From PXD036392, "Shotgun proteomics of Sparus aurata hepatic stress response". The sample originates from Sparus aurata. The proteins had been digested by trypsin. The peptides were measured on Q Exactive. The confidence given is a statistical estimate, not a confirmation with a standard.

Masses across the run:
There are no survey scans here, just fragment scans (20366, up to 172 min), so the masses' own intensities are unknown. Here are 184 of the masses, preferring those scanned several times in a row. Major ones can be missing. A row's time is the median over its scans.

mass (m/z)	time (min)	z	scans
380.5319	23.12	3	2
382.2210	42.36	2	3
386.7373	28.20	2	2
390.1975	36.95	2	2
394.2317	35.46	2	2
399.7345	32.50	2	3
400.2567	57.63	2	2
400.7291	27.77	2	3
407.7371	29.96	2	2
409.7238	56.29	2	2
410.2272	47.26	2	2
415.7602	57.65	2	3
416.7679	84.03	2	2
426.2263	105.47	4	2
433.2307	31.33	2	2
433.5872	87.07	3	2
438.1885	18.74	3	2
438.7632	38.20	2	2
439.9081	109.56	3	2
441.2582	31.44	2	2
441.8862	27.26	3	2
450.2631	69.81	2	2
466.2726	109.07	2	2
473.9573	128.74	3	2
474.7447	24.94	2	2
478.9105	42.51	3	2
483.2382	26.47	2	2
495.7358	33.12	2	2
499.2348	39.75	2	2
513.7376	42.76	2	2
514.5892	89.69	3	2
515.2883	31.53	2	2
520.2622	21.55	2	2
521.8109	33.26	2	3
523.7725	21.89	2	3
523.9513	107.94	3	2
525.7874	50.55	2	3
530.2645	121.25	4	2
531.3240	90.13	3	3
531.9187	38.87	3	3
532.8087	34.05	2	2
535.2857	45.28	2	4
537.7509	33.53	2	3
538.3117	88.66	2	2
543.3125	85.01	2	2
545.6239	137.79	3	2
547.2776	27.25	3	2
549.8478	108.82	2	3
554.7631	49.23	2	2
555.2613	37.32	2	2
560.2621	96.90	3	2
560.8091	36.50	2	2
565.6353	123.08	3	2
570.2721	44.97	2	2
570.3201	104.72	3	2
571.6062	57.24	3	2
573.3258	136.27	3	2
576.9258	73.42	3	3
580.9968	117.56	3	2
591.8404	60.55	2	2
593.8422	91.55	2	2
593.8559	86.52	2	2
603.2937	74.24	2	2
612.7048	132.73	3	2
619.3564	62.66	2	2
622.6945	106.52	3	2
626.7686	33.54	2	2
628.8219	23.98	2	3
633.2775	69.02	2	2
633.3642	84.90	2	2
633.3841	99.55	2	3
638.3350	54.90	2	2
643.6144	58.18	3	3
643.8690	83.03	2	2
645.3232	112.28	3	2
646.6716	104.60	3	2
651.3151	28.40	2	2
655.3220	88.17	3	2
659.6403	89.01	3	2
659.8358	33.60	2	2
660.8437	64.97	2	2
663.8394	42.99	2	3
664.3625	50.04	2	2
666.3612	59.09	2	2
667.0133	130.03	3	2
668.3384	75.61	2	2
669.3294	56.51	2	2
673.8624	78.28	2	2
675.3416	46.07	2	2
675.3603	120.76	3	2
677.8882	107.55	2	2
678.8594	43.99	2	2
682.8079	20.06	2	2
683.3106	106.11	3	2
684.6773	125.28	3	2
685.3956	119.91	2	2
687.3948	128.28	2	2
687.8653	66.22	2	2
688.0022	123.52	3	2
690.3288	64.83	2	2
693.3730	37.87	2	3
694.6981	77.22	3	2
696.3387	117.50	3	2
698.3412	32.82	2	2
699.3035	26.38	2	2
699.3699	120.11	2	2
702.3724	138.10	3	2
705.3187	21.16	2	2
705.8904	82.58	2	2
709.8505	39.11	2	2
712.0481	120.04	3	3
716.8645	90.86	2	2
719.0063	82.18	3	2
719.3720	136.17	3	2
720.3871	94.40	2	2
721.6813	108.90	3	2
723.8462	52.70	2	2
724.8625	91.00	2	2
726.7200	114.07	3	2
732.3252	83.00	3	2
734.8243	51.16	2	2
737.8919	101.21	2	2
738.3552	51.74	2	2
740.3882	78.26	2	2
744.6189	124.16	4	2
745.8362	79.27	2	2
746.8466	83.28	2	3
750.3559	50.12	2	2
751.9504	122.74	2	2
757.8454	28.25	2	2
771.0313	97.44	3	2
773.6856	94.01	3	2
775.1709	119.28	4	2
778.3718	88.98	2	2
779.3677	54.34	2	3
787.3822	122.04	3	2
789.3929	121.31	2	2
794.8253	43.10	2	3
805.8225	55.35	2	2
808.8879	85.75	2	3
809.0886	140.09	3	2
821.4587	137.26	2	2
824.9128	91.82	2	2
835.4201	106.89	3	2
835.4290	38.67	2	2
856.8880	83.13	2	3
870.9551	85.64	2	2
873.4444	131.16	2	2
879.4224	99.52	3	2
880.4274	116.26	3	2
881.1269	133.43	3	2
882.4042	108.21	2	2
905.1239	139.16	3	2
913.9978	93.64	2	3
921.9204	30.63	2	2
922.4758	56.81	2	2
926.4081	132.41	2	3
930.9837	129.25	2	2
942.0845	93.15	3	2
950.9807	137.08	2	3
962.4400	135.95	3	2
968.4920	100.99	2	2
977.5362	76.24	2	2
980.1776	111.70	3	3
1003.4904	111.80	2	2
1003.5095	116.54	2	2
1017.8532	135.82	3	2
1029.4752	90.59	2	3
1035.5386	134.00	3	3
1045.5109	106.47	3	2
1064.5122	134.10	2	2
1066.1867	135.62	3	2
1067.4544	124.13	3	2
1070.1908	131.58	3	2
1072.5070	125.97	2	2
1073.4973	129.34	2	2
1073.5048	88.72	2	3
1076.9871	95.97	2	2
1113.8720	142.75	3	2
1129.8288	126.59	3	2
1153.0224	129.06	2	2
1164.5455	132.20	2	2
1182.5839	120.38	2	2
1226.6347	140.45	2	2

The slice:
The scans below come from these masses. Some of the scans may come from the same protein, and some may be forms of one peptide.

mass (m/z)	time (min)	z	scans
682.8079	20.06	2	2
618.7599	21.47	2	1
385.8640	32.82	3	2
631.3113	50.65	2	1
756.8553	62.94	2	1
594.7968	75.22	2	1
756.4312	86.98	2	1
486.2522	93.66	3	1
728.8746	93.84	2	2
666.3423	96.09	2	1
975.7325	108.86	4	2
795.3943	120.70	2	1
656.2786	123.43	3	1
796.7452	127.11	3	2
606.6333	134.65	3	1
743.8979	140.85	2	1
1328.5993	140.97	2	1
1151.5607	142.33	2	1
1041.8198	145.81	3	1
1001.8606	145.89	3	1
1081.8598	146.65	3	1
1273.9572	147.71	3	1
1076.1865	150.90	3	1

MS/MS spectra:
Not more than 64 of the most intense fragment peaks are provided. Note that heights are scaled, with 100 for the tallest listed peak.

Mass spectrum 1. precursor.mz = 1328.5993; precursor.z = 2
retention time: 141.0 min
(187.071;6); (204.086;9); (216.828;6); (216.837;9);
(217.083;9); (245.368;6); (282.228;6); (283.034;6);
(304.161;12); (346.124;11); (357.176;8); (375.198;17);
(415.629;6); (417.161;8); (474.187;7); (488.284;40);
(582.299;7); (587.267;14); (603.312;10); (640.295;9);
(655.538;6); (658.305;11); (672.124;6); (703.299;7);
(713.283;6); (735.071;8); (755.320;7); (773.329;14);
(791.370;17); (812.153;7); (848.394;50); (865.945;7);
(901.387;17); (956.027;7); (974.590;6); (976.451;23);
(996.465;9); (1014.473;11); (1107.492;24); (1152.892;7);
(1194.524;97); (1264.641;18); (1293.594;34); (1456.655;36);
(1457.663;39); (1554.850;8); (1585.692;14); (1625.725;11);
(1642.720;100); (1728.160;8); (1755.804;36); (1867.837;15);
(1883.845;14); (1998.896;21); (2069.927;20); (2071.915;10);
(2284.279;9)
Interpreted peaks: 187.071: internal-AD, 217.083: internal-SE, 304.161: y2, 346.124: internal-SEE, 357.176: internal-DQI, 375.198: y3, 417.161: internal-SEEA, 488.284: y4, 587.267: b6, 603.312: y5, 640.295: b7-H2O, 658.305: b7, 755.320: b8-H2O, 773.329: b8, 791.370: y7, 848.394: y8, 901.387: b9, 976.451: y9, 996.465: b10-H2O, 1014.473: b10, 1107.492: y10, 1194.524: y11, 1293.594: y12, 1456.655: y13, 1457.663: y13 iso1, 1585.692: y14, 1642.720: y15, 1755.804: y16, 1998.896: y18, 2069.927: y19
Candidate sequences:
  GLSEEAADQIGEYVSMQGGMDLAER (0.99)
Source protein: histidine--tRNA ligase (HARS1, A0A671VC14)

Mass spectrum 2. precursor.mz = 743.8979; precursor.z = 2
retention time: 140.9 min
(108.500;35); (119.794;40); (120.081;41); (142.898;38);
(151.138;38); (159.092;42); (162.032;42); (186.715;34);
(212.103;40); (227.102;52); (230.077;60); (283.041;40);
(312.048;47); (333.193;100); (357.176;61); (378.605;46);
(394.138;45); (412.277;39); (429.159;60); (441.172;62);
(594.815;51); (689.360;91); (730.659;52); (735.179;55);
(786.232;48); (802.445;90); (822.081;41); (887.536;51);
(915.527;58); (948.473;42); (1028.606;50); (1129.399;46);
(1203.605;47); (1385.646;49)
Interpreted peaks: 159.092: immonium W, 230.077: b2, 333.193: y2, 357.176: internal-INE, 441.172: b4-H2O, 689.360: y5, 802.445: y6, 915.527: y7, 1028.606: y8
Candidate sequences:
  DNTQLLINEIWK (0.99)
Source protein: Ribosome biogenesis regulatory protein (RRS1, A0A671YLJ6)

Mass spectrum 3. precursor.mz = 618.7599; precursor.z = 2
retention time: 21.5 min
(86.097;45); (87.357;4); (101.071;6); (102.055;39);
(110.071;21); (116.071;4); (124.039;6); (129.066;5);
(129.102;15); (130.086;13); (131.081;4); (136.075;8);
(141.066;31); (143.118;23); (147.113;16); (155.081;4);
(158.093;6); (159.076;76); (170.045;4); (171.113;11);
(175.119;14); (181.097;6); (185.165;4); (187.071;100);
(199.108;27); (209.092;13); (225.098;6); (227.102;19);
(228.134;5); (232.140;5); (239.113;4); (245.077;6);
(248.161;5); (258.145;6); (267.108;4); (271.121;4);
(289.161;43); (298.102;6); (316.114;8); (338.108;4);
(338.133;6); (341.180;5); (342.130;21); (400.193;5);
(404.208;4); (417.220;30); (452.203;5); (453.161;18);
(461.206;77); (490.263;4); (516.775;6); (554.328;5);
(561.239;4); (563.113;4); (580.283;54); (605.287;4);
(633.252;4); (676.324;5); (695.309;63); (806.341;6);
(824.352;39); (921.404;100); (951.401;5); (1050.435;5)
Interpreted peaks: 101.071: immonium Q, 102.055: immonium E, 136.075: immonium Y, 158.093: y1-NH3, 159.076: a2, 175.119: y1, 187.071: b2, 199.108: internal-EP-CO, 209.092: internal-EP-H2O, 227.102: internal-EP, 232.140: y2, 245.077: internal-ED, 289.161: y3, 298.102: b3-H2O, 316.114: b3, 342.130: internal-PED, 400.193: y4-NH3, 417.220: y4, 452.203: y8-H2O++, 461.206: y8++, 580.283: y5, 633.252: internal-PEDYQ, 695.309: y6, 806.341: y7-H2O, 824.352: y7, 921.404: y8
Candidate sequences:
  GEEPEDYQGGR (0.99)
Source protein: Protein disulfide-isomerase A6 (PDIA6, A0A671WDS1)

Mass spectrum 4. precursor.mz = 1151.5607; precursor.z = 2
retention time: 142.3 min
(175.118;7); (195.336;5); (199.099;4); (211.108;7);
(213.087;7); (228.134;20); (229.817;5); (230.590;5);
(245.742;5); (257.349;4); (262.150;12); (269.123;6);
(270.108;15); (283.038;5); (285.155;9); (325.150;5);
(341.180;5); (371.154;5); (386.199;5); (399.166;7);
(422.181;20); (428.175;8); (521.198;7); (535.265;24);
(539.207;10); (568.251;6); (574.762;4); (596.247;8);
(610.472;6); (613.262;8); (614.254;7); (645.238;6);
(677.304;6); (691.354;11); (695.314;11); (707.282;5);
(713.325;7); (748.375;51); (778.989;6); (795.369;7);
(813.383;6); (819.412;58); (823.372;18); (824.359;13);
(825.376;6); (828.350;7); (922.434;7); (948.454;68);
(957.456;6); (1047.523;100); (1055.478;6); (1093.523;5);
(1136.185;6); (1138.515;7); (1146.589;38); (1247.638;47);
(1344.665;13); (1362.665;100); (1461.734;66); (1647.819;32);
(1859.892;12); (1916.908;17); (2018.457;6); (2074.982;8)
Interpreted peaks: 175.118: y1, 211.108: b2-NH3, 213.087: internal-PD, 228.134: b2, 262.150: y2, 270.108: internal-GPD, 285.155: b3, 371.154: internal-TGPD, 386.199: b4, 399.166: internal-PDW, 422.181: y3, 535.265: y4, 613.262: internal-PDWVD, 691.354: y6, 748.375: y7, 819.412: y8, 823.372: b8-H2O, 824.359: b8-NH3, 922.434: b9-H2O, 948.454: y9, 1047.523: y10, 1055.478: b10, 1138.515: b11-H2O, 1146.589: y11, 1247.638: y12, 1344.665: y13-H2O, 1362.665: y13, 1461.734: y14, 1647.819: y15, 1859.892: y17, 1916.908: y18, 2074.982: y20
Candidate sequences:
  VQGTGPDWVDTVVEAGGVLC[Carbamidomethyl]SR (0.99)
Source protein: Pyruvate kinase (PKLR, A0A671X2A5)

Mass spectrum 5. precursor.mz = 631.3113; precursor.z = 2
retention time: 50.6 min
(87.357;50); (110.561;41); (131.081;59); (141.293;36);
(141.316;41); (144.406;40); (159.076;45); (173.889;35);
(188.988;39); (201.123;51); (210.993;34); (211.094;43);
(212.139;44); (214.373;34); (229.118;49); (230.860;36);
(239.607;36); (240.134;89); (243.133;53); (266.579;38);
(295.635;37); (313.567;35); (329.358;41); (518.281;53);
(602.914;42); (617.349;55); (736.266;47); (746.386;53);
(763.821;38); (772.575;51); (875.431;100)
Interpreted peaks: 131.081: a2, 159.076: b2, 240.134: b3-H2O, 518.281: y4, 617.349: y5, 746.386: y6, 875.431: y7
Candidate sequences:
  GTVEEEVELEK (0.99)
Source protein: Pyruvate kinase (PKLR, A0A671X2A5)

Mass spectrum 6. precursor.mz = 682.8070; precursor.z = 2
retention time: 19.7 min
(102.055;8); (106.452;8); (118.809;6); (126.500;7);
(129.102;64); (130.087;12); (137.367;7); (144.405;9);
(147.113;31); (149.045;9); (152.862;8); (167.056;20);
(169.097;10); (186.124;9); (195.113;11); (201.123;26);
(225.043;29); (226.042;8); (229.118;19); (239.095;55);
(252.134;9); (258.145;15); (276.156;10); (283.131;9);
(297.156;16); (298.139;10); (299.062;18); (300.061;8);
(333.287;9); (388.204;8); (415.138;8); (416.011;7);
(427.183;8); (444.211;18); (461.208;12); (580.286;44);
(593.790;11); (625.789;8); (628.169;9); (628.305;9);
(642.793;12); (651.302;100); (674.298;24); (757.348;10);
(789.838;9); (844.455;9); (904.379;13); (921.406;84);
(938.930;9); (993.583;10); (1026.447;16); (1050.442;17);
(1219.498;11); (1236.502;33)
Compared with scan 3, the neutral mass is about 128.09 Da heavier. Recurring here: scan 3's y5, y8 and y8++. Shifted by that mass: that scan's b3 to 444.211 (b4 here).
Interpreted peaks: 102.055: immonium E, 169.097: b2-NH3, 186.124: b2, 297.156: b3-H2O, 298.139: b3-NH3, 427.183: b4-NH3, 444.211: b4, 461.208: y8++, 580.286: y5, 674.298: p-NH3++, 904.379: y8-NH3, 921.406: y8, 1050.442: y9, 1219.498: y11-NH3, 1236.502: y11
Candidate sequences:
  KGEEPEDYQGGR (0.90)
Source protein: Protein disulfide-isomerase A6 (PDIA6, A0A671WDS1)

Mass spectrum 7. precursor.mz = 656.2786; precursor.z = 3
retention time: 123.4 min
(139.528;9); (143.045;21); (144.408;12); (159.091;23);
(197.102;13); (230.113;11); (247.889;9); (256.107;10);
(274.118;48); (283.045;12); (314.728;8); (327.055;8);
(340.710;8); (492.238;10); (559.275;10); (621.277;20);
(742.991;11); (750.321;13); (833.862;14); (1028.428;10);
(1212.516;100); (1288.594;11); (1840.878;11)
Interpreted peaks: 159.091: immonium W, 230.113: internal-TQ, 274.118: a2, 492.238: y3, 621.277: y4, 750.321: y5, 1028.428: y7, 1212.516: y9
Candidate sequences:
  DWTQSHPSFMEEMWR (0.90)
Source protein: Aldehyde dehydrogenase 16 family, member A1 (aldh16a1, A0A671X9Q7)

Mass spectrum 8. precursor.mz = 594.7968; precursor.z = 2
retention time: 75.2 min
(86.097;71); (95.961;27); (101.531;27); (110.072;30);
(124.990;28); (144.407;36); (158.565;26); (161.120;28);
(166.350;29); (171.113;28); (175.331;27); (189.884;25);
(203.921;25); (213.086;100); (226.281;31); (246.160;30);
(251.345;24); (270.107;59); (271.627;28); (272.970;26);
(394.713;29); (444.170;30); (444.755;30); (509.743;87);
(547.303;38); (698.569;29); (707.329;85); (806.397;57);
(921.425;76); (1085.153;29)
Interpreted peaks: 86.097: immonium L/I, 171.113: b2, 270.107: internal-GPD, 509.743: y8++, 547.303: y4, 707.329: y5, 806.397: y6, 921.425: y7
Candidate sequences:
  LGPDVC[Carbamidomethyl]C[Carbamidomethyl]VLR (0.99)
Source protein: Phosphomevalonate kinase (PMVK, A0A671UV34)

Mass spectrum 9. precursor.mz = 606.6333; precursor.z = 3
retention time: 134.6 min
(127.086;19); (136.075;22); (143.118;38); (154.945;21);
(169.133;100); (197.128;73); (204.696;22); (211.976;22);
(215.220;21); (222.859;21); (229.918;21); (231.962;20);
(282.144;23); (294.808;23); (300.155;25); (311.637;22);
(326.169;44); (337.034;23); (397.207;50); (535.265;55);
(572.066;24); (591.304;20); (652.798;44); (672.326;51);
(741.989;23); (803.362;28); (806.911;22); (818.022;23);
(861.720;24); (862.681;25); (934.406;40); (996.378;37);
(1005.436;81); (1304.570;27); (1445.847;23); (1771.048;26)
Interpreted peaks: 143.118: a2, 282.144: internal-VEA-H2O, 300.155: internal-VEA, 326.169: internal-PVE, 397.207: internal-PVEA, 535.265: y4, 652.798: y11++, 672.326: y5, 803.362: y6, 934.406: y7, 1005.436: y8, 1304.570: y11
Candidate sequences:
  GLFPVEAVAMMHSIC[Carbamidomethyl]R (0.90)
Source protein: Pyruvate kinase (PKLR, A0A671X2A5)

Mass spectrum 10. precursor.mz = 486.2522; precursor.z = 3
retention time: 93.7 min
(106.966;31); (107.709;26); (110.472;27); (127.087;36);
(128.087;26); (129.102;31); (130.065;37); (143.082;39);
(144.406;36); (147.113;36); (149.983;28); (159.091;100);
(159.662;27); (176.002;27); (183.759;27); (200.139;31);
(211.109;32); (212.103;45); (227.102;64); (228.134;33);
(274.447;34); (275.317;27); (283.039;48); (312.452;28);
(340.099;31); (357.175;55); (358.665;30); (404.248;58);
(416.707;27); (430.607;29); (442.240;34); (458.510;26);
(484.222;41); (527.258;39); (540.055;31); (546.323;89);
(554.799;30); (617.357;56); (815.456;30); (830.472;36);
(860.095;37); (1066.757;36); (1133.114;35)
Interpreted peaks: 129.102: y1-H2O, 147.113: y1, 159.091: immonium W, 200.139: a2, 211.109: b2-NH3, 228.134: b2, 357.175: b3, 404.248: y4, 546.323: y6, 617.357: y7
Candidate sequences:
  NLEPEWAAAASAVK (0.90)
Source protein: Protein disulfide-isomerase A6 (PDIA6, A0A671WDS1)

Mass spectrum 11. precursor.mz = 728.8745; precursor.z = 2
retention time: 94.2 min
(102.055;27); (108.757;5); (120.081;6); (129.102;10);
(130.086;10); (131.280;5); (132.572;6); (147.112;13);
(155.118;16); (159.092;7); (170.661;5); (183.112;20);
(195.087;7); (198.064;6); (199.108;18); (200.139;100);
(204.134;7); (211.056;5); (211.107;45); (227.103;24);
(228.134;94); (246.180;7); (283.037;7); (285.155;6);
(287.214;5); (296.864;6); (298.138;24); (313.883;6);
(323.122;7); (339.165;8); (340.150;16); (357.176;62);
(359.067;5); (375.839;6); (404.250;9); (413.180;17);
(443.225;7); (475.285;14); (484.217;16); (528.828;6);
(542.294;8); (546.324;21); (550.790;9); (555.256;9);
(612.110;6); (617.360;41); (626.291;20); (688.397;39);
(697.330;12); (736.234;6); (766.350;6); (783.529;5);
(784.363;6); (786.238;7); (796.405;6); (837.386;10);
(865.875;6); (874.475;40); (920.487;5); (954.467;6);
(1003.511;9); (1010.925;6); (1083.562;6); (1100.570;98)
Same neutral mass as scan 10, at another charge. Shared peaks include scan 10's b2, b3, y1, y4, y6 and y7.
Interpreted peaks: 102.055: immonium E, 129.102: y1-H2O, 130.086: y1-NH3, 147.112: y1, 159.092: immonium W, 199.108: internal-EP-CO, 200.139: a2, 211.107: b2-NH3, 227.103: internal-EP, 228.134: b2, 246.180: y2, 285.155: internal-AAAA, 339.165: b3-H2O, 340.150: b3-NH3, 357.176: b3, 404.250: y4, 413.180: internal-PEW, 475.285: y5, 484.217: internal-PEWA, 546.324: y6, 550.790: y11++, 555.256: internal-PEWAA, 617.360: y7, 626.291: internal-PEWAAA, 688.397: y8, 874.475: y9, 1003.511: y10, 1100.570: y11
Candidate sequences:
  NLEPEWAAAASAVK (0.99)
Source protein: Protein disulfide-isomerase A6 (PDIA6, A0A671WDS1)

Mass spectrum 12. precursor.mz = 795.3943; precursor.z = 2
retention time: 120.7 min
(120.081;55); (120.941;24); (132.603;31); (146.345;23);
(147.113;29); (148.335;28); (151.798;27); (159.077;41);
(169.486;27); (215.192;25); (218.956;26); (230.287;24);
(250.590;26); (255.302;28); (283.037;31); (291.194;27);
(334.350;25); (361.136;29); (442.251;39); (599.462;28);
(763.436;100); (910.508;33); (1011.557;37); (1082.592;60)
Interpreted peaks: 120.081: immonium F, 147.113: y1, 159.077: b2, 361.136: b4, 763.436: y7, 910.508: y8, 1011.557: y9, 1082.592: y10
Candidate sequences:
  ASSDFATFPVSSFVK (0.99)
Source protein: Dynactin subunit 1 (DCTN1, A0A671VPS1)

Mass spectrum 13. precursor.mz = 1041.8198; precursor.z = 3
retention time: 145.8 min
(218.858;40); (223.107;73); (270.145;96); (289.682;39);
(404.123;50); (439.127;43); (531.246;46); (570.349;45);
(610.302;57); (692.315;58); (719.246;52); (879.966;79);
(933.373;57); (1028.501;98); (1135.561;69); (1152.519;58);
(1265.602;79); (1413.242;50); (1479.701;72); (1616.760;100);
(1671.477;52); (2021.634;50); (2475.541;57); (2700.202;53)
Interpreted peaks: 270.145: b3-H2O, 404.123: internal-C[Carbamidomethyl]DQ, 439.127: internal-YC[Carbamidomethyl]D, 610.302: y5, 692.315: internal-PGWVHD, 1028.501: y18++, 1135.561: y20++, 1152.519: y10, 1265.602: y11, 1479.701: y13, 1616.760: y14
Candidate sequences:
  VTSYC[Carbamidomethyl]DQTLPGWVHDVLGNNWAC[Carbamidomethyl]FVGK (0.90)
Source protein: Dipeptidyl peptidase 1 (CTSC, A0A671UTY8)

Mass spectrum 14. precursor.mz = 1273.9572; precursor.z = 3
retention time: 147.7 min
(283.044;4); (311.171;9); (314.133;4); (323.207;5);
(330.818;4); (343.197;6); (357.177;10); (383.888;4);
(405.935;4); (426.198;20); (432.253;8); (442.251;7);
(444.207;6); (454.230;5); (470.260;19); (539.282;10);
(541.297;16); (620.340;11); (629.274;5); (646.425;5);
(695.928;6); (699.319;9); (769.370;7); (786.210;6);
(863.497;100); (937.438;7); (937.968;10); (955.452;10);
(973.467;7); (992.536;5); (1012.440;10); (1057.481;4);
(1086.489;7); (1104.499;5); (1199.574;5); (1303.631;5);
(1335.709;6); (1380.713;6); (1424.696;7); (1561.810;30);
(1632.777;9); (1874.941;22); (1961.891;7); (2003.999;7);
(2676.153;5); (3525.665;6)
Interpreted peaks: 314.133: internal-EPS, 323.207: internal-PPK, 343.197: internal-LQT, 357.177: b3, 426.198: b4-H2O, 432.253: y8++, 444.207: b4, 470.260: y4, 539.282: b5-H2O, 541.297: y5, 620.340: internal-PPKAPE, 699.319: internal-PETELE, 769.370: b7-H2O, 863.497: y8, 937.968: y17++, 955.452: b8-H2O, 973.467: b8, 992.536: y9, 1086.489: b9-H2O, 1104.499: b9, 1199.574: b10-H2O, 1335.709: y12, 1561.810: y14, 1874.941: y17, 2003.999: y18
Candidate sequences:
  DLQSLETWMLQTLQEEPSEPETELEPPKAPEPK (0.90)
Source protein: Thioredoxin domain-containing protein 5 (TXNDC5, A0A671VP65)

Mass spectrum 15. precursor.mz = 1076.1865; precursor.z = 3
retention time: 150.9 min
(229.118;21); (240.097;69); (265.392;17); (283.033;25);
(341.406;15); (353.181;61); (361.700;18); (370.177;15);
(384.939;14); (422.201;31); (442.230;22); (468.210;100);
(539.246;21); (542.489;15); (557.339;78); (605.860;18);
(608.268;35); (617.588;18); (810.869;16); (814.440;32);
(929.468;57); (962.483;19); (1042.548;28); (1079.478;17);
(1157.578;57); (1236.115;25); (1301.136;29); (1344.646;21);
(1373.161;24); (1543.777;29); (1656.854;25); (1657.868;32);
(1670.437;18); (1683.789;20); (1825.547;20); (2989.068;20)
Interpreted peaks: 229.118: internal-LD, 240.097: b2, 353.181: b3, 468.210: b4, 539.246: b5, 557.339: y5, 608.268: b6-H2O, 814.440: y7, 929.468: y8, 1042.548: y9, 1157.578: y10, 1301.136: y22++, 1344.646: y23++, 1543.777: y13, 1656.854: y14, 1657.868: y14 iso1
Candidate sequences:
  [Gln->pyro-Glu]-QQLDASMADTFLEHLC[Carbamidomethyl]LLDIDQEPITAR (0.90)
Source protein: Pyruvate kinase (PKLR, A0A671X2A5)

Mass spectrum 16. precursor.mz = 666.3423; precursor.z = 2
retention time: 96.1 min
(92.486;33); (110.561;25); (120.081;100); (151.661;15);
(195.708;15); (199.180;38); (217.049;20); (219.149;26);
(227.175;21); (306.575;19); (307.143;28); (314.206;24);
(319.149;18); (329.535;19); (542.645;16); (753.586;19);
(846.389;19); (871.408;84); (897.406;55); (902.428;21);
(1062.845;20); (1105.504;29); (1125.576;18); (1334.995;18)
Interpreted peaks: 120.081: immonium F, 199.180: a2, 227.175: b2, 314.206: b3, 871.408: y7, 1105.504: y9
Candidate sequences:
  LLSFPLNDC[Carbamidomethyl]PR (0.90)
Source protein: Lysosomal acid phosphatase (ACP2, A0A671U5Z9)

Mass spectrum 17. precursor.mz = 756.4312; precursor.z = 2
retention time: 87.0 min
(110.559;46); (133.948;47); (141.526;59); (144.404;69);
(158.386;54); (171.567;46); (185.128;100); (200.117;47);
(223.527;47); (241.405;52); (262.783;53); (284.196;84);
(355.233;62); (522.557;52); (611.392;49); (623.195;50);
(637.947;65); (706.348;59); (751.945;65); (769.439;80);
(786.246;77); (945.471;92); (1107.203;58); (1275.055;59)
Interpreted peaks: 185.128: b2, 284.196: b3, 355.233: b4, 945.471: y9
Candidate sequences:
  LAVAVLNTQEIGGAR (0.90)
Source protein: Alpha-galactosidase (GLA, A0A671X670)

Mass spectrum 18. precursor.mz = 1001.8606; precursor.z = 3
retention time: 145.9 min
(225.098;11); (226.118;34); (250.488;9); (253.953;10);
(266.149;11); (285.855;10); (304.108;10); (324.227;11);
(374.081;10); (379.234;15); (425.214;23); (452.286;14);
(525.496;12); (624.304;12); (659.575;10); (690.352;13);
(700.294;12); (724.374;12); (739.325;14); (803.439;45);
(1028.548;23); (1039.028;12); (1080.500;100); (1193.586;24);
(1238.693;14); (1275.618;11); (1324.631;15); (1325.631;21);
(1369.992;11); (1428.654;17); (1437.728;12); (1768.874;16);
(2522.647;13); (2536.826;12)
Interpreted peaks: 225.098: b2, 226.118: internal-PQ, 266.149: internal-PPA, 324.227: internal-PIL, 379.234: internal-PPAL, 425.214: b4, 452.286: internal-QPIL, 624.304: y5, 690.352: b7, 700.294: internal-PLMDQD, 739.325: y6, 803.439: b8, 1028.548: b10, 1080.500: y9, 1193.586: y10, 1238.693: b12, 1324.631: y11, 1325.631: y11 iso1, 1437.728: y12
Candidate sequences:
  SHVTPPALPQPILQSLMLPLMDQDYAK (0.90)
Source protein: ER membrane protein complex subunit 1 (EMC1, A0A671TIR2)

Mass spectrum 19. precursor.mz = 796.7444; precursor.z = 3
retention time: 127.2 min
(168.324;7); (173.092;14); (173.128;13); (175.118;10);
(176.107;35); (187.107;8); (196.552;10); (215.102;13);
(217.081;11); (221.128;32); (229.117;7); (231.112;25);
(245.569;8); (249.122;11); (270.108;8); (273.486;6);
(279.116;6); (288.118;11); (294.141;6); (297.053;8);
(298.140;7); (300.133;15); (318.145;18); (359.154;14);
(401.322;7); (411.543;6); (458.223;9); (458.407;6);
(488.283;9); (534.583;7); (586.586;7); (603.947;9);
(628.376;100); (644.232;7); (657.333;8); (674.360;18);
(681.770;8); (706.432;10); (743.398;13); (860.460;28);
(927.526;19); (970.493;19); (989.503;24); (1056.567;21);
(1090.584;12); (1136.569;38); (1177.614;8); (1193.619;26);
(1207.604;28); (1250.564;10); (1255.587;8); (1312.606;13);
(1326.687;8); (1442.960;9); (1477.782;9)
Interpreted peaks: 175.118: y1, 187.107: internal-VS, 221.128: a2, 229.117: internal-LD, 231.112: b2-H2O, 249.122: b2, 318.145: b3-H2O, 628.376: y6, 743.398: y7, 860.460: y16++, 927.526: y9, 970.493: y18++, 1056.567: y10, 1193.619: y11, 1477.782: y14
Candidate sequences:
  FTSLGYELNGIHEALDPVSAVR (0.90)
Source protein: dipeptidase E (si:dkey-69o16.5, A0A671V2F8)

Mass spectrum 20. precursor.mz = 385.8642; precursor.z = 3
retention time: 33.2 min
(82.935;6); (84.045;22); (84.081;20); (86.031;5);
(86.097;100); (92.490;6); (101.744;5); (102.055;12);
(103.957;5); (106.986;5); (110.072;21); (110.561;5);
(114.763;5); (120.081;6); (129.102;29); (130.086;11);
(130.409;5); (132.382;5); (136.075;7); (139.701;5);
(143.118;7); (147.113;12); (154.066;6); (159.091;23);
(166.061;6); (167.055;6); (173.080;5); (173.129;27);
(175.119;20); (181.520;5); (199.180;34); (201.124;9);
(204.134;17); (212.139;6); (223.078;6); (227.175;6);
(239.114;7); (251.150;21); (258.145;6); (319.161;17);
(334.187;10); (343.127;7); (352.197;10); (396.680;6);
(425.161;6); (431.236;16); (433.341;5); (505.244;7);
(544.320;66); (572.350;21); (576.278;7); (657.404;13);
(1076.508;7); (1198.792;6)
Interpreted peaks: 84.045: immonium E-H2O, 84.081: immonium K-NH3, 86.097: immonium L/I, 102.055: immonium E, 110.072: immonium H, 129.102: y1-H2O, 130.086: y1-NH3, 147.113: y1, 159.091: immonium W, 204.134: y2, 251.150: b2, 319.161: y3, 334.187: b3-H2O, 352.197: b3, 505.244: y4, 576.278: y5
Candidate sequences:
  IHTVEAWDGK (0.99)
Source protein: Protein disulfide-isomerase A6 (PDIA6, A0A671WDS1)

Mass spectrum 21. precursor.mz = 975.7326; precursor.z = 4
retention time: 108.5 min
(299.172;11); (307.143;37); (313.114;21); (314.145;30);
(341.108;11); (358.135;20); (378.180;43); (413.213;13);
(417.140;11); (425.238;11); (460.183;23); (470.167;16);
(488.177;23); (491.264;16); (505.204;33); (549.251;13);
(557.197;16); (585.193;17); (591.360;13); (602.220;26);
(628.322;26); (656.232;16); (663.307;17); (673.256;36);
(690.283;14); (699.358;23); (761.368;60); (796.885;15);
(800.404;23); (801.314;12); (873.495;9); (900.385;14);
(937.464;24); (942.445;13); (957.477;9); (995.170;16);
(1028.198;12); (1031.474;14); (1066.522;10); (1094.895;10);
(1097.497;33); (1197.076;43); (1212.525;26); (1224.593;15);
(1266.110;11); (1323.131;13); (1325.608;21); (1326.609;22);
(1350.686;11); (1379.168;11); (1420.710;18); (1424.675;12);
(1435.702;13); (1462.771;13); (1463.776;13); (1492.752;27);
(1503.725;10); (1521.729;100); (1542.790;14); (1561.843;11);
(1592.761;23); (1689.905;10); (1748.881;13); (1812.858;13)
Interpreted peaks: 299.172: internal-AQV, 307.143: y2, 314.145: internal-NAQ, 341.108: b4-NH3, 358.135: b4, 378.180: y3, 413.213: internal-NAQV, 425.238: internal-PVLD, 488.177: b5-NH3, 491.264: y4, 505.204: b5, 549.251: y9++, 602.220: b6-NH3, 628.322: y5, 663.307: y11++, 673.256: b7-NH3, 690.283: b7, 699.358: y6, 761.368: y13++, 796.885: y14++, 800.404: y7, 801.314: b8-NH3, 900.385: b9-NH3, 937.464: y8, 942.445: y17++, 957.477: y26+++, 995.170: y27+++, 1028.198: y28+++, 1097.497: y9, 1197.076: y22++, 1212.525: y10, 1325.608: y11, 1326.609: y11 iso1, 1379.168: y25++, 1424.675: y12, 1435.702: y26++, 1503.725: y13-H2O, 1521.729: y13, 1592.761: y14, 1812.858: y16
Candidate sequences:
  GADNFNAQVIILNHPGQINAGYAPVLDC[Carbamidomethyl]HTAHIAC[Carbamidomethyl]K (0.99)
Source protein: Elongation factor 1-alpha (LOC115578802, A0A671YVJ2)

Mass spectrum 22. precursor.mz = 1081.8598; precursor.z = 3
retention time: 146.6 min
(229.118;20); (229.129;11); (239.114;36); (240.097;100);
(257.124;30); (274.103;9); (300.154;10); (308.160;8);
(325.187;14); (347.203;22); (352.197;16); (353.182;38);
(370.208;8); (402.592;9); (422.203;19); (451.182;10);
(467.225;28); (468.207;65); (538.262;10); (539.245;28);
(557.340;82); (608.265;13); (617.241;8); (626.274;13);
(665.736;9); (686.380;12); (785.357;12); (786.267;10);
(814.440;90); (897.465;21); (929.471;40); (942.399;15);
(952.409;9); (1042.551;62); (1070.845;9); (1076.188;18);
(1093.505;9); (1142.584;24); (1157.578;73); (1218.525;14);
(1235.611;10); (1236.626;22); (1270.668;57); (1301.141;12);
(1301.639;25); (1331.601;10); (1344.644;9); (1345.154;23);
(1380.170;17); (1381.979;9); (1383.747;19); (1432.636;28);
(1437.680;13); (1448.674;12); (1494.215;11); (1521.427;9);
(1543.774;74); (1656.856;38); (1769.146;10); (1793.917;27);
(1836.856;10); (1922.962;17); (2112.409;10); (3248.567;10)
Compared with scan 15, the neutral mass is about 17.02 Da heavier. Recurring here: scan 15's y7, y8, y9, y10, y13, y14, y22++ and y23++. Moved by the same mass: scan 15's b2 to 257.124, b3 to 370.208.
Interpreted peaks: 229.118: internal-LD, 229.129: a2, 239.114: b2-H2O, 240.097: b2-NH3, 257.124: b2, 274.103: internal-DAS, 300.154: internal-LDA, 347.203: y3, 352.197: b3-H2O, 353.182: b3-NH3, 370.208: b3, 467.225: b4-H2O, 468.207: b4-NH3, 538.262: b5-H2O, 539.245: b5-NH3, 557.340: y5, 626.274: b6-NH3, 686.380: y6, 785.357: b14-H2O++, 814.440: y7, 897.465: y15++, 929.471: y8, 942.399: b9-H2O, 1042.551: y9, 1076.188: p-NH3+++, 1142.584: y19++, 1157.578: y10, 1235.611: y21++, 1270.668: y11, 1301.141: y22++, 1301.639: y22++ iso1, 1344.644: y23++, 1345.154: y23++ iso1, 1380.170: y24++, 1383.747: y12, 1432.636: b13-H2O, 1437.680: y25++, 1494.215: y26++, 1543.774: y13, 1656.856: y14, 1793.917: y15, 1922.962: y16
Candidate sequences:
  QQLDASMADTFLEHLC[Carbamidomethyl]LLDIDQEPITAR (0.99)
Source protein: Pyruvate kinase (PKLR, A0A671X2A5)

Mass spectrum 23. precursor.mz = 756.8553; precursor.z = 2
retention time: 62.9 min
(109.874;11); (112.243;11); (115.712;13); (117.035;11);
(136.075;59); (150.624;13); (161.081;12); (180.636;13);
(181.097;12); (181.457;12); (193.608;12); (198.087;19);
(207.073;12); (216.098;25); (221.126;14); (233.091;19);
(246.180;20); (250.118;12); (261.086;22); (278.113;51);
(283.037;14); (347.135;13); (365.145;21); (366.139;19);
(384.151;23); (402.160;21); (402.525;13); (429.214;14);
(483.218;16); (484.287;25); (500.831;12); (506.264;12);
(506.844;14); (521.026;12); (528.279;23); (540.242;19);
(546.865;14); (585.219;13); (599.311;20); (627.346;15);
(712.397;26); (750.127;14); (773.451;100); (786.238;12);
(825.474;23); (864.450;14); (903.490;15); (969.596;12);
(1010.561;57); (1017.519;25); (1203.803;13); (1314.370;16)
Interpreted peaks: 136.075: immonium Y, 246.180: y2, 250.118: a2, 261.086: b2-NH3, 278.113: b2, 347.135: b3-H2O, 365.145: b3, 429.214: internal-PPAY, 528.279: internal-PPAYV, 627.346: internal-PPAYVV, 773.451: y7, 1017.519: y9
Candidate sequences:
  YNSMDEPPAYVVK (0.90)
Source protein: Thioredoxin domain-containing protein 5 (TXNDC5, A0A671VP65)
Looks chimeric with: EGSQVGQLIDSHIK/2 at m/z 755.90, with 402.160: b4, 484.287: y4, 599.311: y5, 712.397: y6, 825.474: y7, 1010.561: y9

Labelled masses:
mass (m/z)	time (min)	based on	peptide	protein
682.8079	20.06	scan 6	KGEEPEDYQGGR	PDIA6
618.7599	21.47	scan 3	GEEPEDYQGGR	PDIA6
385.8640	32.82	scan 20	IHTVEAWDGK	PDIA6
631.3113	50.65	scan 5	GTVEEEVELEK	PKLR
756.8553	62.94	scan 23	YNSMDEPPAYVVK	TXNDC5
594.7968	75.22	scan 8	LGPDVC[Carbamidomethyl]C[Carbamidomethyl]VLR	PMVK
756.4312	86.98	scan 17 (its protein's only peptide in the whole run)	LAVAVLNTQEIGGAR	GLA (rests on one peptide)
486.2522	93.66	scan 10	NLEPEWAAAASAVK	PDIA6
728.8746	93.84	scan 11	NLEPEWAAAASAVK	PDIA6
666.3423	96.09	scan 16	LLSFPLNDC[Carbamidomethyl]PR	ACP2
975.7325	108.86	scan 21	GADNFNAQVIILNHPGQINAGYAPVLDC[Carbamidomethyl]HTAHIAC[Carbamidomethyl]K	Elongation factor 1-alpha (A0A671YVJ2)
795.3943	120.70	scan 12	ASSDFATFPVSSFVK	DCTN1
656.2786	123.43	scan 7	DWTQSHPSFMEEMWR	aldh16a1
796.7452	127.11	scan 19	FTSLGYELNGIHEALDPVSAVR	si:dkey-69o16.5
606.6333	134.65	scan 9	GLFPVEAVAMMHSIC[Carbamidomethyl]R	PKLR
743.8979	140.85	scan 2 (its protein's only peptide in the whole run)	DNTQLLINEIWK	RRS1 (rests on one peptide)
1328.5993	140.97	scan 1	GLSEEAADQIGEYVSMQGGMDLAER	HARS1
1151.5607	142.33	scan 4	VQGTGPDWVDTVVEAGGVLC[Carbamidomethyl]SR	PKLR
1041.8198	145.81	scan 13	VTSYC[Carbamidomethyl]DQTLPGWVHDVLGNNWAC[Carbamidomethyl]FVGK	CTSC
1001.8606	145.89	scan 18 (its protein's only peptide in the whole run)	SHVTPPALPQPILQSLMLPLMDQDYAK	EMC1 (rests on one peptide)
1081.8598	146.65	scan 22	QQLDASMADTFLEHLC[Carbamidomethyl]LLDIDQEPITAR	PKLR
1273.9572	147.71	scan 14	DLQSLETWMLQTLQEEPSEPETELEPPKAPEPK	TXNDC5
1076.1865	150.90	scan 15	[Gln->pyro-Glu]-QQLDASMADTFLEHLC[Carbamidomethyl]LLDIDQEPITAR	PKLR

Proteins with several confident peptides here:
- Scans 3, 6, 10, 11 and 20: 4 peptides of Protein disulfide-isomerase A6 (PDIA6, A0A671WDS1). These scans cover residues 200-213, 250-261 and 411-420 of its 446 residues.
- Scans 4, 5, 9, 15 and 22: 4 peptides of Pyruvate kinase (PKLR, A0A671X2A5). These scans cover residues 63-90, 173-183, 232-253 and 416-431 of its 579 residues.
- Scans 14 and 23: 2 peptides of Thioredoxin domain-containing protein 5 (TXNDC5, A0A671VP65). These scans cover residues 80-92 and 131-163 of its 412 residues.